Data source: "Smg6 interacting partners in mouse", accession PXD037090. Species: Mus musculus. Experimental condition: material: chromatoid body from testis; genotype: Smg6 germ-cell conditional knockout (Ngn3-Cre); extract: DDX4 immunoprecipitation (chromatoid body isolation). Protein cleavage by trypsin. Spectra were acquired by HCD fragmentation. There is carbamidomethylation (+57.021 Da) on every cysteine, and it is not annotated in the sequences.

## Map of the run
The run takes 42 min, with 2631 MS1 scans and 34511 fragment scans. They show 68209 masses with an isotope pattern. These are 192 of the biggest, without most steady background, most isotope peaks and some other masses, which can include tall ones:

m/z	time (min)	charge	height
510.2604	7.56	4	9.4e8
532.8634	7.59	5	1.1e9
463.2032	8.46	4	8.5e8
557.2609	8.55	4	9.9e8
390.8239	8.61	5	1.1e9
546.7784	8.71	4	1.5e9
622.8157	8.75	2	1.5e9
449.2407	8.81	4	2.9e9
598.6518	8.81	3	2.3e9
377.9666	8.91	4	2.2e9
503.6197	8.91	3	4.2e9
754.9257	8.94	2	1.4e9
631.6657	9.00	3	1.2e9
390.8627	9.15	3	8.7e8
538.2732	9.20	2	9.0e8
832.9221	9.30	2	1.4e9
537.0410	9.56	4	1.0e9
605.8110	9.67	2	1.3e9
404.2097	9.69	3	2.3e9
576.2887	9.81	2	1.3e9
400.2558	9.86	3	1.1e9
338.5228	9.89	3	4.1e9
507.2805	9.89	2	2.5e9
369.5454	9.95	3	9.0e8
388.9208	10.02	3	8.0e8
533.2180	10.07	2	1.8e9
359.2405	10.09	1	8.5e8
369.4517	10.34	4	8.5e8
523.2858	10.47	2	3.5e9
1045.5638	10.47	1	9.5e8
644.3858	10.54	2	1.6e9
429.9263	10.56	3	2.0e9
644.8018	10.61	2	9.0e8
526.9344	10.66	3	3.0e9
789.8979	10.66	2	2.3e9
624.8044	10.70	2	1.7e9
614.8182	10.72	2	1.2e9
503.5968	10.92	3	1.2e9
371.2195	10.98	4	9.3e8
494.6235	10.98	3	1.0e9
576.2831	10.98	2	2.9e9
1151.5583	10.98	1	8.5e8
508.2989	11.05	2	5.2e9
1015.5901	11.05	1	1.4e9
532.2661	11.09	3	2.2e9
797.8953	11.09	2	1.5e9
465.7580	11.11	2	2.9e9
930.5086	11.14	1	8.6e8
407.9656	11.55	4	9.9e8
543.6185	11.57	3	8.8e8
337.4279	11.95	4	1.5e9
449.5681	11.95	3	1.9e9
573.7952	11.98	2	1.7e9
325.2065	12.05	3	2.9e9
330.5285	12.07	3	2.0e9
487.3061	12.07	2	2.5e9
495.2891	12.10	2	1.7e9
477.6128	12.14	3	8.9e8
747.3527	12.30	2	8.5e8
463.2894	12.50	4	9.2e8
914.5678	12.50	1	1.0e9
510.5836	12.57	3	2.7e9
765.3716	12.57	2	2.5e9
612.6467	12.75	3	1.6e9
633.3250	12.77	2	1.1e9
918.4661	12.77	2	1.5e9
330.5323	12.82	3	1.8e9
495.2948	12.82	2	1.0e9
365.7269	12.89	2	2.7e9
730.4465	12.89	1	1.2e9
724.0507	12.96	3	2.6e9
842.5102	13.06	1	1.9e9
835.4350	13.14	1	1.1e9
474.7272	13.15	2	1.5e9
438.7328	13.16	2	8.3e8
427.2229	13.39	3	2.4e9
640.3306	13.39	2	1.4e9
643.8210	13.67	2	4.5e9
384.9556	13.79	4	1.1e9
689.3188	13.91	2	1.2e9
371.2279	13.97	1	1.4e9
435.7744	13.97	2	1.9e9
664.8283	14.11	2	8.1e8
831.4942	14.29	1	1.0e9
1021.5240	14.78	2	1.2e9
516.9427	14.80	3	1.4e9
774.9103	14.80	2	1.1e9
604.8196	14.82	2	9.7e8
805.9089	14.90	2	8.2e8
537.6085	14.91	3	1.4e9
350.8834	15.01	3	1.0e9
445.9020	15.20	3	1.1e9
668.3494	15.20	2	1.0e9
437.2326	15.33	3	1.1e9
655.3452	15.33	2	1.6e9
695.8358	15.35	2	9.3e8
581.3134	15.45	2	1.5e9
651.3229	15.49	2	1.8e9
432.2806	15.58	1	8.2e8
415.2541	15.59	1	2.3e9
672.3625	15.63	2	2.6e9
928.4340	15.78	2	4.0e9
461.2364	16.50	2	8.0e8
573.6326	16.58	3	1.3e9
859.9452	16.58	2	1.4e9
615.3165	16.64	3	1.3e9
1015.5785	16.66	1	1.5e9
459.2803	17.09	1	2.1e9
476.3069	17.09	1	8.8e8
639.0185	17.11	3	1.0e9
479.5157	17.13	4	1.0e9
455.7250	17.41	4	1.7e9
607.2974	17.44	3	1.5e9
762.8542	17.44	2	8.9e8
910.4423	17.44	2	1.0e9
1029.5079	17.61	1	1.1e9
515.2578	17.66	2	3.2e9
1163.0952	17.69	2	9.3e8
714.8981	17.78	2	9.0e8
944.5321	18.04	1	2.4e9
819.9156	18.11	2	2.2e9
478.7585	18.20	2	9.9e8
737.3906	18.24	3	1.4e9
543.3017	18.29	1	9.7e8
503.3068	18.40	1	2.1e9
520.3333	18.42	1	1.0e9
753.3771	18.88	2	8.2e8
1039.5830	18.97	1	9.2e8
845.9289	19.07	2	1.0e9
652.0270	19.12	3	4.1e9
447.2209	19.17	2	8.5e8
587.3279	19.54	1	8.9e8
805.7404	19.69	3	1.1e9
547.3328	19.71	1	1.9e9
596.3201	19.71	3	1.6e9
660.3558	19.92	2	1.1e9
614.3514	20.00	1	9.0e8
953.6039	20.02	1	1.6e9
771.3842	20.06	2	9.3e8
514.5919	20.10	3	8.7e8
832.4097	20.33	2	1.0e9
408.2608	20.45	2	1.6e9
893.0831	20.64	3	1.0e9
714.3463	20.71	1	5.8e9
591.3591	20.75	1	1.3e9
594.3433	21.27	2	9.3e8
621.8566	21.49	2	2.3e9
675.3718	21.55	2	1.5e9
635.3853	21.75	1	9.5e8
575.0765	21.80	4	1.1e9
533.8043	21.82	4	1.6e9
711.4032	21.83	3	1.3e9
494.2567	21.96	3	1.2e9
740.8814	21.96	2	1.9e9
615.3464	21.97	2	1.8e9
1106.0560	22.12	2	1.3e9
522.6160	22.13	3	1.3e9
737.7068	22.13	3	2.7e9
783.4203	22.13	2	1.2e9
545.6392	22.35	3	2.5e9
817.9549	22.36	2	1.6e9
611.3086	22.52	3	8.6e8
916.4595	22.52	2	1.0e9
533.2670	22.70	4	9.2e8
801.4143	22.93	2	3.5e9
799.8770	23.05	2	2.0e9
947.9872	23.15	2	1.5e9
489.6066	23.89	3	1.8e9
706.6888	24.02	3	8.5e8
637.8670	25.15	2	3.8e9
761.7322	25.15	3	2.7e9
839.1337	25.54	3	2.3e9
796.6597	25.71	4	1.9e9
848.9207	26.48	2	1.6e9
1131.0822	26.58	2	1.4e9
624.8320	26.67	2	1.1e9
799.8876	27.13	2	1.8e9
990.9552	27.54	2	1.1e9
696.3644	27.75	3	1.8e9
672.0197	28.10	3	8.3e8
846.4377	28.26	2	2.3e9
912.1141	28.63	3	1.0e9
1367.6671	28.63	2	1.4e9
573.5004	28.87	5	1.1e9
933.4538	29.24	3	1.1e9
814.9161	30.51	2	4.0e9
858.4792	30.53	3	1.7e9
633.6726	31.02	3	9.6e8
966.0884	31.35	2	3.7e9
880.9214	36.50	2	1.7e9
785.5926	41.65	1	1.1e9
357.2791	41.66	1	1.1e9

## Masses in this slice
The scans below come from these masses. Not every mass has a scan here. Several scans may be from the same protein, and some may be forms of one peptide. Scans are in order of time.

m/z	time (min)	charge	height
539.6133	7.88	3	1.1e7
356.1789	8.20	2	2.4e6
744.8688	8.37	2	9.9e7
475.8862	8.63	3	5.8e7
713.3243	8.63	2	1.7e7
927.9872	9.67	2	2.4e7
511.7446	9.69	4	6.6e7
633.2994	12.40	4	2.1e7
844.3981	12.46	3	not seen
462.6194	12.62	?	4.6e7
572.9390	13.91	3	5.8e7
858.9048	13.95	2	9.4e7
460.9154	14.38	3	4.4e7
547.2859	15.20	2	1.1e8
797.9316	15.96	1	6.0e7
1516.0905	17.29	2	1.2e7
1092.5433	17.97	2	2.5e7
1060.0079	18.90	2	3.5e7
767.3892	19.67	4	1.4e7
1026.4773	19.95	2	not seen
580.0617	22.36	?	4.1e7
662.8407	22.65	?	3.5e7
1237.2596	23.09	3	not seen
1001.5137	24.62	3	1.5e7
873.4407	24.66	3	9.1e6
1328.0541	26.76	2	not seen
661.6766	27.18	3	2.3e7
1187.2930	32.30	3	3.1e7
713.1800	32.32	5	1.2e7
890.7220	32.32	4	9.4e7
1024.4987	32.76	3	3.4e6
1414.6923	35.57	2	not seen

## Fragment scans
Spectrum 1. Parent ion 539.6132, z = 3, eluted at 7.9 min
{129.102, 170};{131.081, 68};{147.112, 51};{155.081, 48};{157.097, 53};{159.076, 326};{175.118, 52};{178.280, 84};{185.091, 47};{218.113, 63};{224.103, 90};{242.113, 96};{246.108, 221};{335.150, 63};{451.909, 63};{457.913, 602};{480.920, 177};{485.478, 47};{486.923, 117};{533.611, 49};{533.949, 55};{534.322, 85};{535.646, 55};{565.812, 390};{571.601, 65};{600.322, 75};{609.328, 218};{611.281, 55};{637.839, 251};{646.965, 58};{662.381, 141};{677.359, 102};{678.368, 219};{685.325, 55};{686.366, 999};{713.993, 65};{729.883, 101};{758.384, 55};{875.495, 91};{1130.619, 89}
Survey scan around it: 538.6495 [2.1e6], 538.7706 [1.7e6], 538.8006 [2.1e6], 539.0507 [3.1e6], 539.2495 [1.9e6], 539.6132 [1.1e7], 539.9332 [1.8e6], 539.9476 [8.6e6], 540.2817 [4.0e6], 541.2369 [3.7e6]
Call: TGSPGSPSAGGVQSTAKK
Conf.: near certain, 99%
From: Cytoplasmic dynein 1 light intermediate chain 2 (Dync1li2, Q6PDL0)
Peak labels: y(1) +K = 147.112, y(5) = 534.322, y(6) +Q = 662.381, y(9) +GGV = 875.495, y(12) +PSA = 1130.619, y(12)(2+) = 565.812, y(13)(2+) +S = 609.328, y(14)(2+) +G = 637.839, y(15)(2+) +P = 686.366, y(15)(3+) = 457.913, y(16)(2+) +S = 729.883, y(16)(3+) = 486.923, y(17)(2+) +G = 758.384, b(2) +TG = 159.076, b(3) +S = 246.108, y(1)-H2O = 129.102, y(13)-H2O(2+) = 600.322, y(15)-H2O(2+) = 677.359, a(2) = 131.081, a(3) = 218.113, p-H2O(3+) = 533.611, internal PG = 155.081, internal GV = 157.097, internal SP = 185.091, internal GSP-H2O = 224.103, internal GSP = 242.113, p-H2O(3+) 13C = 533.949

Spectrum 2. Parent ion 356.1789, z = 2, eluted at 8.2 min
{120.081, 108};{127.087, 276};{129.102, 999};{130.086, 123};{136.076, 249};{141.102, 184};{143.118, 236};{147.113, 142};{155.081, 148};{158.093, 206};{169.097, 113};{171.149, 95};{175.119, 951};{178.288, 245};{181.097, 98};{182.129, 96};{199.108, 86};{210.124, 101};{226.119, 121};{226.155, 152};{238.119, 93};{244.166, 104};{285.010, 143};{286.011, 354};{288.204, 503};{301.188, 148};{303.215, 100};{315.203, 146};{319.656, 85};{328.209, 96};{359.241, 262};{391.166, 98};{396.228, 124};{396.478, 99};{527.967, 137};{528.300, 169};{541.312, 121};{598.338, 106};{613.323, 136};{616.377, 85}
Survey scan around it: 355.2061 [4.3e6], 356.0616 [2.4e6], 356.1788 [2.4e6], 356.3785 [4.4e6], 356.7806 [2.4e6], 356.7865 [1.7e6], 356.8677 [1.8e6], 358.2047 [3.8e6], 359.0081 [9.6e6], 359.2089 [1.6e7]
Call: unknown

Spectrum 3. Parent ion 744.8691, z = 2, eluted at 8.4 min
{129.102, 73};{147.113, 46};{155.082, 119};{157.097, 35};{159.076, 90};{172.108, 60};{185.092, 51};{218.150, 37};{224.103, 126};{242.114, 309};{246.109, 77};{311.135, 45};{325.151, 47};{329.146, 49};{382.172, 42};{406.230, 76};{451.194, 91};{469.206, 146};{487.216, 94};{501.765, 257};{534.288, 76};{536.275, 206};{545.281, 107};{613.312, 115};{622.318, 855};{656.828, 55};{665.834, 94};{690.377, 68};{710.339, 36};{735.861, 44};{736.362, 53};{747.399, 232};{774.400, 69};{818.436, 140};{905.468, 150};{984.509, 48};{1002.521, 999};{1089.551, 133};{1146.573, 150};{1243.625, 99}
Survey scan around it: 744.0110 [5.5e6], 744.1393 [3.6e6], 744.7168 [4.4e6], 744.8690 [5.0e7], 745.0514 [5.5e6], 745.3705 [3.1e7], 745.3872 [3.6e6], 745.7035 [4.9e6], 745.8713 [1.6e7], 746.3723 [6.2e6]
Against scan 1, the neutral mass is about 128.09 Da lighter. Shared peaks include scan 1's b(2), b(3) and y(1). Moved by the same mass, divided by the ion's charge: scan 1's y(5) to 406.230 (y(4) here), y(6) to 534.288 (y(5) here), y(9) to 747.399 (y(8) here), y(12) to 1002.521 (y(11) here), y(12)(2+) to 501.765 (y(11)(2+) here).
Call: TGSPGSPSAGGVQSTAK
Conf.: near certain, 99%
From: Cytoplasmic dynein 1 light intermediate chain 2 (Dync1li2, Q6PDL0)
Peak labels: y(1) +K = 147.113, y(2) +A = 218.150, y(4) +ST = 406.230, y(5) +Q = 534.288, y(7) +GV = 690.377, y(8) +G = 747.399, y(9) +A = 818.436, y(10) +S = 905.468, y(11) +P = 1002.521, y(11)(2+) = 501.765, y(12) +S = 1089.551, y(12)(2+) = 545.281, y(13) +G = 1146.573, y(14) +P = 1243.625, y(14)(2+) = 622.318, y(15)(2+) +S = 665.834, b(2) +TG = 159.076, b(3) +S = 246.109, b(6) +PGS = 487.216, y(1)-H2O = 129.102, y(11)-H2O = 984.509, y(12)-H2O(2+) = 536.275, y(14)-H2O(2+) = 613.312, y(15)-H2O(2+) = 656.828, b(4)-H2O = 325.151, b(5)-H2O = 382.172, b(6)-H2O = 469.206, p-H2O(2+) = 735.861, p-NH3(2+) = 736.362, internal PG = 155.082, internal GV = 157.097, internal SP = 185.092, internal GSP-H2O = 224.103, internal GSP = 242.114, internal SPGS = 329.146

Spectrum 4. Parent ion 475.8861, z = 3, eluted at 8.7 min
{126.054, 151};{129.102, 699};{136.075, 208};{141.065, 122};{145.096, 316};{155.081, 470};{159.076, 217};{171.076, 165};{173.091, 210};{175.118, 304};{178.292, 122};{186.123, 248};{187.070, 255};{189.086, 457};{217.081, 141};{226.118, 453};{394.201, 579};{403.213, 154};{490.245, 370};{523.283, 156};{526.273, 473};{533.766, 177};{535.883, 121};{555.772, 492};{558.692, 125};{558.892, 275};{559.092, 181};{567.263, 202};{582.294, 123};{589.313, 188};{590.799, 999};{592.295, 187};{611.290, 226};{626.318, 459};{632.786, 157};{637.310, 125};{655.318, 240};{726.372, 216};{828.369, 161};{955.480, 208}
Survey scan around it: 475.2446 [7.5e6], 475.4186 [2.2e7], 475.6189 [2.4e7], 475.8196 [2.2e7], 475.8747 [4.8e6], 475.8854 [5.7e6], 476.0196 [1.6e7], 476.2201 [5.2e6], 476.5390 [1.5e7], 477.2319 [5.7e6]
Call: GEEPGKSCGYSVR
Conf.: very likely, 90%
From: ATP-dependent RNA helicase A (Dhx9, O70133)
Peak labels: y(1) +R = 175.118, y(7) = 828.369, y(10)(2+) +PGK = 555.772, b(2) +GE = 187.070, y(11)-H2O(2+) = 611.290, a(2) = 159.076, immonium Y = 136.075
Further peaks fit a co-eluting peptide: ATAPQTQHVSPMR/3 at m/z 475.24, with b(2) = 173.091, y(3) = 403.213, y(4) = 490.245, y(5) = 589.313, y(6) = 726.372, y(8) = 955.480

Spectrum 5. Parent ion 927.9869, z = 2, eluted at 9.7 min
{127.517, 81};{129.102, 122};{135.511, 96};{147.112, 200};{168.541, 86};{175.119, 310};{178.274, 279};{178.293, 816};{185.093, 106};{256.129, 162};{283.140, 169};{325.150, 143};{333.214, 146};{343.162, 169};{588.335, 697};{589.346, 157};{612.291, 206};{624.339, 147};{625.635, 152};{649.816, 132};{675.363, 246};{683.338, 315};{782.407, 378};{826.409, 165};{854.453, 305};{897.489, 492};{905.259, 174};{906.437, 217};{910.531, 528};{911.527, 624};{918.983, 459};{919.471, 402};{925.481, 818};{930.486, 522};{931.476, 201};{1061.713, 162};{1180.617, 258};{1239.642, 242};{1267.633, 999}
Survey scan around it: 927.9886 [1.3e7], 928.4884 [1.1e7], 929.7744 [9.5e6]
Call: TQGR(me)GGPASVPSASPGTSVK
Conf.: long shot, 35%
Other possibilities: other, likely, 65%
From: Cytoplasmic dynein 1 light intermediate chain 2 (Dync1li2, Q6PDL0), if the peptide is right
Peak labels: y(1) +K = 147.112, y(3) +SV = 333.214, y(6) +PGT = 588.335, y(7) +S = 675.363, y(10) +PSA = 930.486, b(9) = 826.409, b(10) +V = 925.481, b(13) +PSA = 1180.617, b(14) +S = 1267.633, y(1)-H2O = 129.102, a(10) = 897.489, a(14) = 1239.642, p-H2O(2+) = 918.983, p-NH3(2+) = 919.471, internal PS = 185.093, internal PAS = 256.129, internal GGPA = 283.140, internal PSAS = 343.162

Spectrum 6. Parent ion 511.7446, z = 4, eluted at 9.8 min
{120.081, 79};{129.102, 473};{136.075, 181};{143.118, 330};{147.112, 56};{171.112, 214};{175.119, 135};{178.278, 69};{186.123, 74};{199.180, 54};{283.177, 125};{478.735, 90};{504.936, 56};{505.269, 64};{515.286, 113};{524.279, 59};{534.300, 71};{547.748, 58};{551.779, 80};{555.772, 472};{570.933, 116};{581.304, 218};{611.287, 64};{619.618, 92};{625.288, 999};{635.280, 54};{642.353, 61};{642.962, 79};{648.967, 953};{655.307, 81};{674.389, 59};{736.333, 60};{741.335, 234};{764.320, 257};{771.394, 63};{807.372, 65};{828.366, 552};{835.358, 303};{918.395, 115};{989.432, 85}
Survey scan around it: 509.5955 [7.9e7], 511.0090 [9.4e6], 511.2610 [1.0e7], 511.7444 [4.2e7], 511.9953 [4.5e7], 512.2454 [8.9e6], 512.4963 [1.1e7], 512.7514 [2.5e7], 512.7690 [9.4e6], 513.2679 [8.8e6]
Relative to scan 4, this peptide measures about 618.31 Da heavier. Recurring here: that scan's y(1), y(7) and y(10)(2+).
Call: VAYERGEEPGKSCGYSVR
Conf.: near certain, 99%
From: ATP-dependent RNA helicase A (Dhx9, O70133)
Peak labels: y(1) +R = 175.119, y(4) +YSV = 524.279, y(5) +G = 581.304, y(6) +C = 741.335, y(7) +S = 828.366, y(8)(2+) +K = 478.735, y(10)(2+) +PG = 555.772, y(15)(3+) = 570.933, y(16)(3+) +Y = 625.288, y(17)(3+) +A = 648.967, b(2) +VA = 171.112, y(11)-H2O(2+) = 611.287, a(2) = 143.118, internal GK = 186.123, internal PGK = 283.177, immonium Y = 136.075

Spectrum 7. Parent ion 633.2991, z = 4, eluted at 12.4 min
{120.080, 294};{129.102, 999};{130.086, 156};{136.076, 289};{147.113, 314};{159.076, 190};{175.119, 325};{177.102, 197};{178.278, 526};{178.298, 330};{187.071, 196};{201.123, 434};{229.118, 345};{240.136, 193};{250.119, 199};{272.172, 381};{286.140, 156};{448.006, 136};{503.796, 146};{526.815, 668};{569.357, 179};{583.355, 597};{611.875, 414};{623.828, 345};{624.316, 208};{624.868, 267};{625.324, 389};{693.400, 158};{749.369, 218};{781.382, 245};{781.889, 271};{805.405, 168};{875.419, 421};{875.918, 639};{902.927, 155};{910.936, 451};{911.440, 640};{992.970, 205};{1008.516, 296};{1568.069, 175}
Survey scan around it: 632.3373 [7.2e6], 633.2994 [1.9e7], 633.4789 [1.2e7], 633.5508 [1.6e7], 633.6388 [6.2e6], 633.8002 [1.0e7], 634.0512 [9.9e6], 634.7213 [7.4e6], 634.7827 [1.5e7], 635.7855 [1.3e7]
Call: VEGFNYAGMGNSTNKKDAQSNAAR
Conf.: very likely, 90%
From: ATP-dependent RNA helicase A (Dhx9, O70133)
Peak labels: y(1) +R = 175.119, y(15)(2+) = 781.382, y(17)(2+) +GM = 875.419, y(18)(2+) +A = 910.936, b(2) +VE = 229.118, b(3) +G = 286.140, a(2) = 201.123, immonium F = 120.080, immonium Y = 136.076, y(15)(2+) 13C = 781.889, y(17)(2+) 13C = 875.918, y(18)(2+) 13C = 911.440

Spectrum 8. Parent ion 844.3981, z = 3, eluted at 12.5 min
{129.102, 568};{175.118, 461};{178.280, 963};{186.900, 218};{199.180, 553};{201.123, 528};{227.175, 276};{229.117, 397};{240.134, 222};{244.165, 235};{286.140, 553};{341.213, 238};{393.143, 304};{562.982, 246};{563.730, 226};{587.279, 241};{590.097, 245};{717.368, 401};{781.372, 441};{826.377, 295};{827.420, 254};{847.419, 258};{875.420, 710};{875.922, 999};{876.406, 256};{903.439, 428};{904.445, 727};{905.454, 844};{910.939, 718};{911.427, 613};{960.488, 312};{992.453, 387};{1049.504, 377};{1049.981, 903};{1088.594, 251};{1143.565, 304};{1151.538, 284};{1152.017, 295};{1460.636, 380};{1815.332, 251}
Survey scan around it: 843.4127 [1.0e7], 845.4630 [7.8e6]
Call: VEGFNYAGMGNSTNKKDAQSNAAR via the M+1 peak
Conf.: very likely, 90%
From: ATP-dependent RNA helicase A (Dhx9, O70133)
Peak labels: y(1) +R = 175.118, y(7) = 717.368, y(9) +KD = 960.488, y(10) +K = 1088.594, y(15)(2+) = 781.372, y(17)(2+) +GM = 875.420, y(18)(2+) +A = 910.939, y(19)(2+) +Y = 992.453, y(20)(2+) +N = 1049.504, y(22)(2+) +GF = 1151.538, b(2) +VE = 229.117, b(3) +G = 286.140, a(2) = 201.123, y(17)(2+) 13C = 875.922

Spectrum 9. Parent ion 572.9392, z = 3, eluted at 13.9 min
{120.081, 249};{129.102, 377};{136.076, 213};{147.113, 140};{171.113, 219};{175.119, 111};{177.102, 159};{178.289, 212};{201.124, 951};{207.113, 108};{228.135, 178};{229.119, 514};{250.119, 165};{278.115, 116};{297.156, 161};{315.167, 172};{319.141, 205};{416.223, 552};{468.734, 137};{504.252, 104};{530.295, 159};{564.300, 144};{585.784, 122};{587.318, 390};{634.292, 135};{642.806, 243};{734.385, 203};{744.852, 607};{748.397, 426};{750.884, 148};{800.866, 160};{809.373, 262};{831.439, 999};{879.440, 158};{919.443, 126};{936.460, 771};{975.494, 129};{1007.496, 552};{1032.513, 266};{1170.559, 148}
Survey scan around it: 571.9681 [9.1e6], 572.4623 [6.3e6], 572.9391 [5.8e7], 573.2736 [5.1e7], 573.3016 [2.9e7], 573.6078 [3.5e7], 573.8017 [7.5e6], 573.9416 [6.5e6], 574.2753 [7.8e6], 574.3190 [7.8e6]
Against scan 7, this peptide measures about 813.37 Da lighter. The peaks in common include scan 7's b(2). Moved by the same mass, divided by the ion's charge: that scan's y(17)(2+) to 468.734 (y(9)(2+) here), y(18)(2+) to 504.252 (y(10)(2+) here).
Call: VEGFNYAGMGNSTNKK
Conf.: near certain, 99%
From: ATP-dependent RNA helicase A (Dhx9, O70133)
Peak labels: y(1) +K = 147.113, y(7) = 748.397, y(8) +M = 879.440, y(9) +G = 936.460, y(9)(2+) = 468.734, y(10) +A = 1007.496, y(10)(2+) = 504.252, y(11) +Y = 1170.559, y(11)(2+) = 585.784, y(12)(2+) +N = 642.806, y(14)(2+) +GF = 744.852, y(15)(2+) +E = 809.373, b(2) +VE = 229.119, y(1)-H2O = 129.102, y(12)-NH3(2+) = 634.292, y(15)-NH3(2+) = 800.866, a(2) = 201.124, internal NY-CO = 250.119, internal NY = 278.115, internal GFN = 319.141, immonium F = 120.081, immonium Y = 136.076

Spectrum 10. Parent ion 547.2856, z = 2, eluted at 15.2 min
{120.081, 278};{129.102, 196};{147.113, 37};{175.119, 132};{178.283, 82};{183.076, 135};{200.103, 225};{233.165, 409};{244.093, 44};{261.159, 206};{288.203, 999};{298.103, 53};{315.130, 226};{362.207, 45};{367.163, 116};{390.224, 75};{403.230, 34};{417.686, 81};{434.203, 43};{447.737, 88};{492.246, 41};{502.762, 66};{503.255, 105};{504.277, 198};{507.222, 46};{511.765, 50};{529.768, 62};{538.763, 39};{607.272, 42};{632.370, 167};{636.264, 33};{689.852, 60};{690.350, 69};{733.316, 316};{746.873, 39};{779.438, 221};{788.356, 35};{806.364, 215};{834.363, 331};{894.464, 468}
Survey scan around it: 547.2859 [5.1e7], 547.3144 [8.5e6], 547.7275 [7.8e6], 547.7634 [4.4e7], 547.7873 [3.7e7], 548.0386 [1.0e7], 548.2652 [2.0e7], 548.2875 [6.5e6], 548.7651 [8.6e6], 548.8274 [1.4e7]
Call: QADFFQIPK
Conf.: long shot, 30%
Other possibilities: other, likely, 70%
From: Protein HEATR9 (Heatr9, Q5QNV8), if the peptide is right
Peak labels: y(1) +K = 147.113, y(5) = 632.370, y(6) +F = 779.438, y(6)(2+) = 390.224, y(7) +D = 894.464, y(7)(2+) = 447.737, b(2) +QA = 200.103, b(3) +D = 315.130, y(1)-H2O = 129.102, b(2)-NH3 = 183.076, b(3)-NH3 = 298.103, p-NH3(2+) = 538.763, immonium F = 120.081
Further peaks fit a co-eluting peptide: FITPEDMNK/2 at m/z 547.76, with b(2) = 261.159, b(3) = 362.207, y(4) = 507.222, y(5) = 636.264, y(6) = 733.316, b(7) = 834.363

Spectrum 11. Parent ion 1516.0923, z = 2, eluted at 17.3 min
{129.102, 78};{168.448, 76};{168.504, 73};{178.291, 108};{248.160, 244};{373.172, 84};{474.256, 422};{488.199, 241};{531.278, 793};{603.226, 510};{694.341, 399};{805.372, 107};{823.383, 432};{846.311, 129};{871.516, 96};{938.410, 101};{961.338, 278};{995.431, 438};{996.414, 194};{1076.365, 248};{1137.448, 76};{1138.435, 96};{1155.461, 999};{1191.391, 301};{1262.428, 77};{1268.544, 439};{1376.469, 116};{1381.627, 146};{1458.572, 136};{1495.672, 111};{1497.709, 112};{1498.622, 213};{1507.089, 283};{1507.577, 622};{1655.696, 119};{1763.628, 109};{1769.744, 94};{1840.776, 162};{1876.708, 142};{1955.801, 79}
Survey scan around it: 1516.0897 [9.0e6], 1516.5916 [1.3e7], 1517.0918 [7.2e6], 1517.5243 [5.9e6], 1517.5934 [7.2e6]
Call: DKEDDGGEDDDANCNLICGDEYGPETK
Conf.: near certain, 99%
From: ATP-dependent RNA helicase A (Dhx9, O70133)
Peak labels: y(2) +TK = 248.160, y(4) +PE = 474.256, y(5) +G = 531.278, y(6) +Y = 694.341, y(7) +E = 823.383, y(8) +D = 938.410, y(9) +G = 995.431, y(10) +C = 1155.461, y(11) +I = 1268.544, y(12) +L = 1381.627, y(13) +N = 1495.672, y(14) +C = 1655.696, y(15) +N = 1769.744, y(16) +A = 1840.776, y(17) +D = 1955.801, y(26)(2+) = 1458.572, b(3) +DKE = 373.172, b(4) +D = 488.199, b(5) +D = 603.226, b(8) +GGE = 846.311, b(9) +D = 961.338, b(10) +D = 1076.365, b(11) +D = 1191.391, b(12) +A = 1262.428, b(13) +N = 1376.469, b(16) +CNL = 1763.628, b(17) +I = 1876.708, y(1)-H2O = 129.102, y(7)-H2O = 805.372, y(10)-H2O = 1137.448, y(10)-NH3 = 1138.435, p-H2O(2+) = 1507.089, p-NH3(2+) = 1507.577

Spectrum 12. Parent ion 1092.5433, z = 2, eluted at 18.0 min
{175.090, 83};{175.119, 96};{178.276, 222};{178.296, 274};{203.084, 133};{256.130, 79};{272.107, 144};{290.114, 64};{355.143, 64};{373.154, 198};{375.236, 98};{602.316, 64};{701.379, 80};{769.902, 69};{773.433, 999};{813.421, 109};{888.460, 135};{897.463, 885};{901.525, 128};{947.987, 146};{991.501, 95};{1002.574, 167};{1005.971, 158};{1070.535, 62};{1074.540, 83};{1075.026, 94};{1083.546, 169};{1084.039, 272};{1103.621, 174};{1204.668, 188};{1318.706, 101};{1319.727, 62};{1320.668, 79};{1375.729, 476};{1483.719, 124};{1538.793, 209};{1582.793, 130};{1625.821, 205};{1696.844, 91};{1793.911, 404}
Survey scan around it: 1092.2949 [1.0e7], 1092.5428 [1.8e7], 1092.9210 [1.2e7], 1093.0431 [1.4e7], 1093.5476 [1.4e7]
Call: MASTPASYGNTTTKPMGLLSR
Conf.: near certain, 99%
From: Sec1 family domain-containing protein 1 (Scfd1, Q8BRF7)
Peak labels: y(1) +R = 175.119, y(3) +LS = 375.236, y(7) = 773.433, y(8) +K = 901.525, y(9) +T = 1002.574, y(10) +T = 1103.621, y(11) +T = 1204.668, y(12) +N = 1318.706, y(13) +G = 1375.729, y(14) +Y = 1538.793, y(14)(2+) = 769.902, y(15) +S = 1625.821, y(15)(2+) = 813.421, y(17) +PA = 1793.911, y(17)(2+) = 897.463, y(18)(2+) +T = 947.987, y(19)(2+) +S = 991.501, b(2) +MA = 203.084, b(3) +S = 290.114, y(17)-H2O(2+) = 888.460, b(3)-H2O = 272.107, b(4)-H2O = 373.154, a(2) = 175.090, p-H2O(2+) = 1083.546, p-NH3(2+) = 1084.039, internal PAS = 256.130

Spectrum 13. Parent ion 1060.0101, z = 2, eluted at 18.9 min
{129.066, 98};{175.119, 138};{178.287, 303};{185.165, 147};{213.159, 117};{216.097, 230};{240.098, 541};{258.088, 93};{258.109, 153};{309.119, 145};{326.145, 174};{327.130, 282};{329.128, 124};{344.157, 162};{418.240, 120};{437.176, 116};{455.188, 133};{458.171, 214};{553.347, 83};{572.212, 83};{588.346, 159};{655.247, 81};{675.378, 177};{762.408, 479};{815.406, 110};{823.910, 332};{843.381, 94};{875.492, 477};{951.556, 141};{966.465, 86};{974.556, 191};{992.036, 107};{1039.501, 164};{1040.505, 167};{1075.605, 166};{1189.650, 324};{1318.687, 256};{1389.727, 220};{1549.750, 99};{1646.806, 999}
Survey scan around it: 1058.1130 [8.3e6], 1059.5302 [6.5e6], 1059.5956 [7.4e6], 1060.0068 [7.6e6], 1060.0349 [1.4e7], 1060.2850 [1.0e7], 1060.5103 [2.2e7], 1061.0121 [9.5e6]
Call: EQSQPCAENTVLSSGLTAAR
Conf.: near certain, 99%
From: Casein kinase II subunit alpha' (Csnk2a2, O54833)
Peak labels: y(1) +R = 175.119, y(4) +TAA = 418.240, y(6) +GL = 588.346, y(7) +S = 675.378, y(8) +S = 762.408, y(9) +L = 875.492, y(10) +V = 974.556, y(11) +T = 1075.605, y(12) +N = 1189.650, y(13) +E = 1318.687, y(14) +A = 1389.727, y(15) +C = 1549.750, y(16) +P = 1646.806, y(16)(2+) = 823.910, b(2) +EQ = 258.109, y(16)-NH3(2+) = 815.406, b(2)-H2O = 240.098, b(3)-H2O = 327.130, b(4)-H2O = 455.188, internal VL-CO = 185.165, internal VL = 213.159, internal QS = 216.097, internal PC = 258.088, internal QSQ-H2O = 326.145, internal PCA = 329.128, internal QSQ = 344.157, internal PCAE = 458.171, internal PCAEN = 572.212

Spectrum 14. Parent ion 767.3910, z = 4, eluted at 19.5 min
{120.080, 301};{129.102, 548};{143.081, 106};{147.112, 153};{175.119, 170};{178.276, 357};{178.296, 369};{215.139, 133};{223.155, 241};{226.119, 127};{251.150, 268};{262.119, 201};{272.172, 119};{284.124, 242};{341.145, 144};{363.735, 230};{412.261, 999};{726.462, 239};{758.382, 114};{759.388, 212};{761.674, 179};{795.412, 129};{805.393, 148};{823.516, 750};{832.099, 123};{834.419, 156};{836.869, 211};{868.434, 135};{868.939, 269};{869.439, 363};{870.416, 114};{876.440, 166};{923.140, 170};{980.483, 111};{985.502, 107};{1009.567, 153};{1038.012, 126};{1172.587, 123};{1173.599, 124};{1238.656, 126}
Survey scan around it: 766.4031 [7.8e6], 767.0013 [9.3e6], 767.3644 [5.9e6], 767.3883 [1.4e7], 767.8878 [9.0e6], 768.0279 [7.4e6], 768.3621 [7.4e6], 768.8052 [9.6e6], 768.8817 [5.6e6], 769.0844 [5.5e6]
Call: none found

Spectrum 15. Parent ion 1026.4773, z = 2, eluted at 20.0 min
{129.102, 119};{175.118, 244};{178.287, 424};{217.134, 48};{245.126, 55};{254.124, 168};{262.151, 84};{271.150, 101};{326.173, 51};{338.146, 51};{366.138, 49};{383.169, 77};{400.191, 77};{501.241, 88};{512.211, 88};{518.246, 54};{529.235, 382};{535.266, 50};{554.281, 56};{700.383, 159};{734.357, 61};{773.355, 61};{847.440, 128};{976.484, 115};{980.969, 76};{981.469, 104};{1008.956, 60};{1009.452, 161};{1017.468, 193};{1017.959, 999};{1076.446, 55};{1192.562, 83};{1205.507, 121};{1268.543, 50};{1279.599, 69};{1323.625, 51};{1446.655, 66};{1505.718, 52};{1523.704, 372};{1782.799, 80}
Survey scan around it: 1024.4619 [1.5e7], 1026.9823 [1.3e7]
Call: NREEPFSSEEIQACLSR
Conf.: near certain, 99%
From: DNA replication licensing factor MCM3 (Mcm3, P25206)
Peak labels: y(1) +R = 175.118, y(2) +S = 262.151, y(4) +CL = 535.266, y(6) +QA = 734.357, y(7) +I = 847.440, y(8) +E = 976.484, y(10) +SE = 1192.562, y(11) +S = 1279.599, y(13) +PF = 1523.704, b(2) +NR = 271.150, b(3) +E = 400.191, b(4) +E = 529.235, b(6) +PF = 773.355, b(9) +SSE = 1076.446, b(10) +E = 1205.507, b(12) +IQ = 1446.655, y(2)-NH3 = 245.126, y(4)-NH3 = 518.246, y(13)-H2O = 1505.718, b(2)-NH3 = 254.124, b(3)-NH3 = 383.169, b(4)-NH3 = 512.211, a(4) = 501.241, p-H2O(2+) = 1017.468, p-NH3(2+) = 1017.959

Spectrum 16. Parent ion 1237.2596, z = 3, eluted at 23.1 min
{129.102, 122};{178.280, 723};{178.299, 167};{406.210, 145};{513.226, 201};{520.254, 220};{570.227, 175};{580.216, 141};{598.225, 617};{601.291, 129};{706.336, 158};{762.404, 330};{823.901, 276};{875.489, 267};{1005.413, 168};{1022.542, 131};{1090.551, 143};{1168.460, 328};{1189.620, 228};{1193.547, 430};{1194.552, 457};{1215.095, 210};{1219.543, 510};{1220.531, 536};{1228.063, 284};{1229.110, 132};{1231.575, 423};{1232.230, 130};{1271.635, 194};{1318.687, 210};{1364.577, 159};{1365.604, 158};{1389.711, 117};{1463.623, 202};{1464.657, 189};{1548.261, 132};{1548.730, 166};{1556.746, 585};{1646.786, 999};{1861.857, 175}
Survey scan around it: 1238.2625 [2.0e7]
Against scan 13, this peptide measures about 1590.75 Da heavier. Recurring here: scan 13's y(8), y(9), y(13), y(14), y(16) and y(16)(2+).
Call: EAMEHPYFYPVVKEQSQPCAENTVLSSGLTAAR
Conf.: very likely, 90%
From: Casein kinase II subunit alpha' (Csnk2a2, O54833)
Peak labels: y(8) = 762.404, y(9) +L = 875.489, y(12) +NTV = 1189.620, y(13) +E = 1318.687, y(14) +A = 1389.711, y(16) +PC = 1646.786, y(16)(2+) = 823.901, y(18) +SQ = 1861.857, y(24)(2+) = 1271.635, y(28)(2+) = 1556.746, b(5) = 598.225, b(8) +PYF = 1005.413, b(9) +Y = 1168.460, b(11) +PV = 1364.577, b(12) +V = 1463.623, y(28)-NH3(2+) = 1548.261, b(5)-H2O = 580.216, a(5) = 570.227, p-NH3(3+) = 1231.575

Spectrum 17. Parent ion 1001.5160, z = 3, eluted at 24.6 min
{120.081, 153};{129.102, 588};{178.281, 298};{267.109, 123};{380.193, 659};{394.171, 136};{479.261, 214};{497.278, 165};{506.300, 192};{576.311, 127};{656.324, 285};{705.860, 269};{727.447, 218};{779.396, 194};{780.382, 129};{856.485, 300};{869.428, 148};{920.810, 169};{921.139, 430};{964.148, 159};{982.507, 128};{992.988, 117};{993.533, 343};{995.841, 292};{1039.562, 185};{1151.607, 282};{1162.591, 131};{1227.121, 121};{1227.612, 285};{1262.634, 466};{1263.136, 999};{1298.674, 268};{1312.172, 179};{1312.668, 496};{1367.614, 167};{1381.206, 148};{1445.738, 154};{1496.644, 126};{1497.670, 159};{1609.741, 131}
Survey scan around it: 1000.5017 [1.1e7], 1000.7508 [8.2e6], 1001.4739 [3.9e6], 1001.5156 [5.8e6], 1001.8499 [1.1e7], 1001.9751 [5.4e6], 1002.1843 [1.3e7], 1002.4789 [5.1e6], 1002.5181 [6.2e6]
Call: IEHVAEANRYQVFFFGTHETALLGPR
Conf.: very likely, 90%
From: HDGF like 1 (Hdgfl1, Q2VPR5)
Peak labels: y(7) = 727.447, y(8) +E = 856.485, y(9) +H = 993.533, y(9)(2+) = 497.278, y(11) +GT = 1151.607, y(11)(2+) = 576.311, y(12) +F = 1298.674, y(13) +F = 1445.738, y(20)(2+) = 1162.591, y(21)(2+) +E = 1227.121, y(22)(2+) +A = 1262.634, y(23)(2+) +V = 1312.172, b(3) +IEH = 380.193, b(4) +V = 479.261, b(11)(2+) = 656.324, b(12)(2+) +V = 705.860, b(13)(2+) +F = 779.396, p-NH3(3+) = 995.841, internal EH = 267.109, immonium F = 120.081, y(22)(2+) 13C = 1263.136, y(23)(2+) 13C = 1312.668

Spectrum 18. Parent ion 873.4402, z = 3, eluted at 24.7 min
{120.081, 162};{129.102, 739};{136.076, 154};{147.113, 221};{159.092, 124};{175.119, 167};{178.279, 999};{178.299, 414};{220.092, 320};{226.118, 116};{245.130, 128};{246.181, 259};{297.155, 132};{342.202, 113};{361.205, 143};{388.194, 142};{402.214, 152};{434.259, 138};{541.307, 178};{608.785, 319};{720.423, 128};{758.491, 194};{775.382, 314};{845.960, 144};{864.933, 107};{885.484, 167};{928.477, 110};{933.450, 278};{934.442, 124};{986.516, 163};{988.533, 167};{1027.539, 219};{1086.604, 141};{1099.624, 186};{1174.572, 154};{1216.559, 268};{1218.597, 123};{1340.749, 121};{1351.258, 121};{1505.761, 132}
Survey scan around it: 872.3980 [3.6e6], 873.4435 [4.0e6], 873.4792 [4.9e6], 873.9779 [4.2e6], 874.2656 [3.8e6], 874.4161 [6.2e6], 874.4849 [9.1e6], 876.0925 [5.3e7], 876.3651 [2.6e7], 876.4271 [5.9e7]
Call: TTLDKSLLDVISDPDAGTPEDKMR via the M+1 peak
Conf.: very likely, 90%
From: Sec1 family domain-containing protein 1 (Scfd1, Q8BRF7)
Peak labels: y(1) +R = 175.119, y(3) +KM = 434.259, y(6) +PED = 775.382, y(6)(2+) = 388.194, y(8) +GT = 933.450, y(11) +PDA = 1216.559, y(11)(2+) = 608.785, b(10) = 1086.604, b(5)-H2O = 541.307, internal LLD = 342.202

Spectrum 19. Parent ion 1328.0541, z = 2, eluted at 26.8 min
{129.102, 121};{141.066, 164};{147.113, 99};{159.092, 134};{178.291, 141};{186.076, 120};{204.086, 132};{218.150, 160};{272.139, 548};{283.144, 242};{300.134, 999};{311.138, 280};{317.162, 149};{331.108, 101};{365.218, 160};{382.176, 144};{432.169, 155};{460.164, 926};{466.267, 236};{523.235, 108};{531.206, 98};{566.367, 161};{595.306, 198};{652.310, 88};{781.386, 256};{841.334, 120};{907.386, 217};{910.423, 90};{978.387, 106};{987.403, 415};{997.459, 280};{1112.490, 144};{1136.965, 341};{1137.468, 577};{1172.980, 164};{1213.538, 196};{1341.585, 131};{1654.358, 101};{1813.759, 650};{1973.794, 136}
Call: unknown

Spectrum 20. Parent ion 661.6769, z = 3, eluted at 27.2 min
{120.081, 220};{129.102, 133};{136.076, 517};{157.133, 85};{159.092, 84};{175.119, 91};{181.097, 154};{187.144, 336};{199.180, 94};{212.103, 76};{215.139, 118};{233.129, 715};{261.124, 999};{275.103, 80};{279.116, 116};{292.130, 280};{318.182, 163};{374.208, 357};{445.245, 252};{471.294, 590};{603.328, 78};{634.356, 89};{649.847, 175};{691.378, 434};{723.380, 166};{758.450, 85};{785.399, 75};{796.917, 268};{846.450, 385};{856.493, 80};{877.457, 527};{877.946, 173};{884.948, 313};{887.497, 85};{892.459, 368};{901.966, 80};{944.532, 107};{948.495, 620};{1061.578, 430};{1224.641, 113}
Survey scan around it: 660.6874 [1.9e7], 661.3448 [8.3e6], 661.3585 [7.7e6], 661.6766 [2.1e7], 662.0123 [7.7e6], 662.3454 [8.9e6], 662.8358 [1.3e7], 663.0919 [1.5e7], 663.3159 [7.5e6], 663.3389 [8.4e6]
Call: YQVFFFGTHETALLGPR
Conf.: very likely, 90%
From: HDGF like 1 (Hdgfl1, Q2VPR5)
Peak labels: y(1) +R = 175.119, y(8) = 856.493, y(12)(2+) = 649.847, y(13)(2+) +F = 723.380, y(14)(2+) +F = 796.917, y(15)(2+) +V = 846.450, b(2) +YQ = 292.130, y(16)-NH3(2+) = 901.966, b(2)-NH3 = 275.103, immonium F = 120.081, immonium Y = 136.076

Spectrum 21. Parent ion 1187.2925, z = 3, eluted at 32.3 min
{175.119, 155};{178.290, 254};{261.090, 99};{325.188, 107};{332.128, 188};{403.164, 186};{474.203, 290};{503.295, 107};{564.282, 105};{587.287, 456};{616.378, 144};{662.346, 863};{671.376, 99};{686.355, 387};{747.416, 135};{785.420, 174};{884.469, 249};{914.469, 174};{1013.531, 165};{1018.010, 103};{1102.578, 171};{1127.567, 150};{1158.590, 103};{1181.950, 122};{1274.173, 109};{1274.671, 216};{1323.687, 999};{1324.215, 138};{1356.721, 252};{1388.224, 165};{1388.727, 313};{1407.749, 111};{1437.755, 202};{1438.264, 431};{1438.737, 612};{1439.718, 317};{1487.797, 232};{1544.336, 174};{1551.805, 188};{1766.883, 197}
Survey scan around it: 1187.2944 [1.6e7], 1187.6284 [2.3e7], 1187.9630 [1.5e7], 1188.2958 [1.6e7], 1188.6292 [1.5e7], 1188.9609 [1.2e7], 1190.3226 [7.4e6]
Call: AAMEALVVEVSKQPNIISQLDPVNEHMLNTIR
Conf.: near certain, 99%
From: ATP-dependent RNA helicase A (Dhx9, O70133)
Peak labels: y(1) +R = 175.119, y(4) +NTI = 503.295, y(5) +L = 616.378, y(6) +M = 747.416, y(7) +H = 884.469, y(9) +NE = 1127.567, y(9)(2+) = 564.282, y(11) +PV = 1323.687, y(11)(2+) = 662.346, y(13) +LD = 1551.805, y(15) +SQ = 1766.883, y(19)(2+) = 1102.578, y(24)(2+) = 1388.224, y(25)(2+) +V = 1437.755, b(4) = 403.164, b(5) +A = 474.203, b(6) +L = 587.287, b(7) +V = 686.355, b(8) +V = 785.420, b(9) +E = 914.469, b(10) +V = 1013.531, b(13) +SKQ = 1356.721, b(24)(2+) = 1274.173, internal ME = 261.090, internal PNI = 325.188, internal AME = 332.128, b(24)(2+) 13C = 1274.671, y(24)(2+) 13C = 1388.727, y(25)(2+) 13C = 1438.264

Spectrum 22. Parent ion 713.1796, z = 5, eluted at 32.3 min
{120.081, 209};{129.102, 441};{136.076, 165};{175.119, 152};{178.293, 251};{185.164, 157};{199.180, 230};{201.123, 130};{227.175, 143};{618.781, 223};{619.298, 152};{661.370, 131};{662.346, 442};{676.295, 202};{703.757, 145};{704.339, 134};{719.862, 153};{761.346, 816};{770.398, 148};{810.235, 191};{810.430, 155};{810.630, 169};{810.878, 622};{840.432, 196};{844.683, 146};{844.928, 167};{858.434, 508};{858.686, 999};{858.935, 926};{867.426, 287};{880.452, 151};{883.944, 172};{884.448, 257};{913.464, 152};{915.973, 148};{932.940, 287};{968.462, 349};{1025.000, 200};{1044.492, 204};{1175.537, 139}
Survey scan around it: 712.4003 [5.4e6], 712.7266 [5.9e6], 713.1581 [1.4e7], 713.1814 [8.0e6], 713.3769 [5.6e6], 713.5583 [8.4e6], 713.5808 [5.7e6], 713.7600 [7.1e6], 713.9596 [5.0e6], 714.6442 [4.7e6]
Call: AAMEALVVEVSKQPNIISQLDPVNEHMLNTIR via the M+2 peak
Conf.: toss-up, 60%
Other possibilities: other, toss-up, 40%
From: ATP-dependent RNA helicase A (Dhx9, O70133), if the peptide is right
Peak labels: y(1) +R = 175.119, y(11)(2+) = 662.346, y(12)(2+) +D = 719.862, y(14)(2+) +QL = 840.432, y(15)(2+) +S = 883.944, y(15)(2+) 13C = 884.448

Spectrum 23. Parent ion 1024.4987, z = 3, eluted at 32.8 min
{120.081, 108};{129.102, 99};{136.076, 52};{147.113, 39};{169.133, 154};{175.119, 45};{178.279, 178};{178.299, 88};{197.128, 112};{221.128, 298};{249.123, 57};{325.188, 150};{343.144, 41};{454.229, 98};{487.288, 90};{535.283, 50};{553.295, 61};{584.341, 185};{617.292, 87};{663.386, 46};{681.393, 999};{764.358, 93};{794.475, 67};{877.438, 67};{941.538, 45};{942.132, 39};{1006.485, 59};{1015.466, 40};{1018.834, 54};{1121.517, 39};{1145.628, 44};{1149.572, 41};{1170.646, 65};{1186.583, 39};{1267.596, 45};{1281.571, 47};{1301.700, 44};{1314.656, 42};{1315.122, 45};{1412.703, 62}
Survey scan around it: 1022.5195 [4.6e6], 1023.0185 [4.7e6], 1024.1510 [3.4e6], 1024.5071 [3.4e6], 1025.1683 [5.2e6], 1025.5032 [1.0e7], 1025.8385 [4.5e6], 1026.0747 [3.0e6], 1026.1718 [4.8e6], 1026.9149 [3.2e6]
Call: TFPVQEYFLEDCIQMTQFIPPPKDK
Conf.: very likely, 90%
From: ATP-dependent RNA helicase A (Dhx9, O70133)
Peak labels: y(1) +K = 147.113, y(4) +PKD = 487.288, y(5) +P = 584.341, y(6) +P = 681.393, y(7) +I = 794.475, y(8) +F = 941.538, y(10) +TQ = 1170.646, y(11) +M = 1301.700, b(2) +TF = 249.123, y(1)-H2O = 129.102, y(6)-H2O = 663.386, a(2) = 221.128, p-NH3(3+) = 1018.834, internal PV-CO = 169.133, internal PV = 197.128, internal PVQ = 325.188, internal PVQE = 454.229, internal PPPKD = 535.283, internal PVQEY = 617.292, internal PVQEYF = 764.358, immonium F = 120.081, immonium Y = 136.076

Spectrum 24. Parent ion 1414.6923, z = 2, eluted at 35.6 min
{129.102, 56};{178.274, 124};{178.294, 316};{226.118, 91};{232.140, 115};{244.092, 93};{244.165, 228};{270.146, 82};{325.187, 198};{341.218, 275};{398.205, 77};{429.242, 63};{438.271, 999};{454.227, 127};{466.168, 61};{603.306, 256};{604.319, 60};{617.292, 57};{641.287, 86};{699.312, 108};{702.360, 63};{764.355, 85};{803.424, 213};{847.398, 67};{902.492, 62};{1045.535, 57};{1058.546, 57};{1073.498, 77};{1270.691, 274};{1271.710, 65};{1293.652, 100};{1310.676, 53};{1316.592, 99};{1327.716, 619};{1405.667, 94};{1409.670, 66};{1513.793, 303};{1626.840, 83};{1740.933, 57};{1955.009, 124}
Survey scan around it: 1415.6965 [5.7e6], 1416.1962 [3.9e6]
Call: TFPVQEYFLEDCIQMTQFIPPPK
Conf.: toss-up, 60%
Other possibilities: other, toss-up, 40%
From: ATP-dependent RNA helicase A (Dhx9, O70133), if the peptide is right
Peak labels: y(2) +PK = 244.165, y(3) +P = 341.218, y(4) +P = 438.271, b(6) = 702.360, y(1)-H2O = 129.102, b(7)-H2O = 847.398, p-H2O(2+) = 1405.667, internal PVQ = 325.187, internal PVQE = 454.227, internal PVQEY = 617.292

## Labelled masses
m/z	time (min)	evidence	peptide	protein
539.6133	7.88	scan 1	TGSPGSPSAGGVQSTAKK	Dync1li2
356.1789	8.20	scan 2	unlabelled	-
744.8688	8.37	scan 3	TGSPGSPSAGGVQSTAK	Dync1li2
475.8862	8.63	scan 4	GEEPGKSCGYSVR	Dhx9
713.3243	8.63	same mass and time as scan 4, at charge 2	GEEPGKSCGYSVR	Dhx9
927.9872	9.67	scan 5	TQGR(me)GGPASVPSASPGTSVK (only a guess)	Dync1li2, if the peptide is right
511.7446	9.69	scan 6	VAYERGEEPGKSCGYSVR	Dhx9
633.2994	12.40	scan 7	VEGFNYAGMGNSTNKKDAQSNAAR	Dhx9
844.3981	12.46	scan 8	VEGFNYAGMGNSTNKKDAQSNAAR via the M+1 peak	Dhx9
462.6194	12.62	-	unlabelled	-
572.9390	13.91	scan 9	VEGFNYAGMGNSTNKK	Dhx9
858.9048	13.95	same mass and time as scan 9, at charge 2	VEGFNYAGMGNSTNKK	Dhx9
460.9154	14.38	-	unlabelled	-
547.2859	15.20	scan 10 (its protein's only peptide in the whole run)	QADFFQIPK (only a guess)	Heatr9, if the peptide is right (rests on one peptide)
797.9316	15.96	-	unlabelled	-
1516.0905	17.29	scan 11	DKEDDGGEDDDANCNLICGDEYGPETK	Dhx9
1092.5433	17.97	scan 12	MASTPASYGNTTTKPMGLLSR	Scfd1
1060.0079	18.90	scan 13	EQSQPCAENTVLSSGLTAAR	Csnk2a2
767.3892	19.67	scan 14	unlabelled	-
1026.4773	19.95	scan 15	NREEPFSSEEIQACLSR	Mcm3
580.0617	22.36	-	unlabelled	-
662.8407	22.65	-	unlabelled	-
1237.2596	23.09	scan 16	EAMEHPYFYPVVKEQSQPCAENTVLSSGLTAAR	Csnk2a2
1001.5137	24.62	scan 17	IEHVAEANRYQVFFFGTHETALLGPR	Hdgfl1
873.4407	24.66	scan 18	TTLDKSLLDVISDPDAGTPEDKMR via the M+1 peak	Scfd1
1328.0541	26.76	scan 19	unlabelled	-
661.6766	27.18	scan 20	YQVFFFGTHETALLGPR	Hdgfl1
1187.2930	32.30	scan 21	AAMEALVVEVSKQPNIISQLDPVNEHMLNTIR	Dhx9
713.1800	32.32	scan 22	AAMEALVVEVSKQPNIISQLDPVNEHMLNTIR via the M+2 peak (uncertain)	Dhx9, if the peptide is right
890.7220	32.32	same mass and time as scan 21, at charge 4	AAMEALVVEVSKQPNIISQLDPVNEHMLNTIR	Dhx9
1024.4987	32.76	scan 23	TFPVQEYFLEDCIQMTQFIPPPKDK	Dhx9
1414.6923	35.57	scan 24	TFPVQEYFLEDCIQMTQFIPPPK (uncertain)	Dhx9, if the peptide is right

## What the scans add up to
- Scans 1 and 3: 2 peptides of Cytoplasmic dynein 1 light intermediate chain 2 (Dync1li2, Q6PDL0). These scans cover residues 441-458 of its 492 residues. Scan 5 may belong here too.
- Scans 4, 6, 7, 8, 9, 11, 21 and 23: 7 peptides of ATP-dependent RNA helicase A (Dhx9, O70133). These scans cover residues 40-63, 459-476, 569-593, 597-623 and 1106-1137 of its 1380 residues. Scans 22 and 24 may belong here too.
- Scans 12 and 18: 2 peptides of Sec1 family domain-containing protein 1 (Scfd1, Q8BRF7). These scans cover residues 429-452 and 499-519 of its 639 residues.
- Scans 13 and 16: 2 peptides of Casein kinase II subunit alpha' (Csnk2a2, O54833). These scans cover residues 318-350 of its 350 residues.
- Scans 17 and 20: 2 peptides of HDGF like 1 (Hdgfl1, Q2VPR5). These scans cover residues 29-54 of its 283 residues.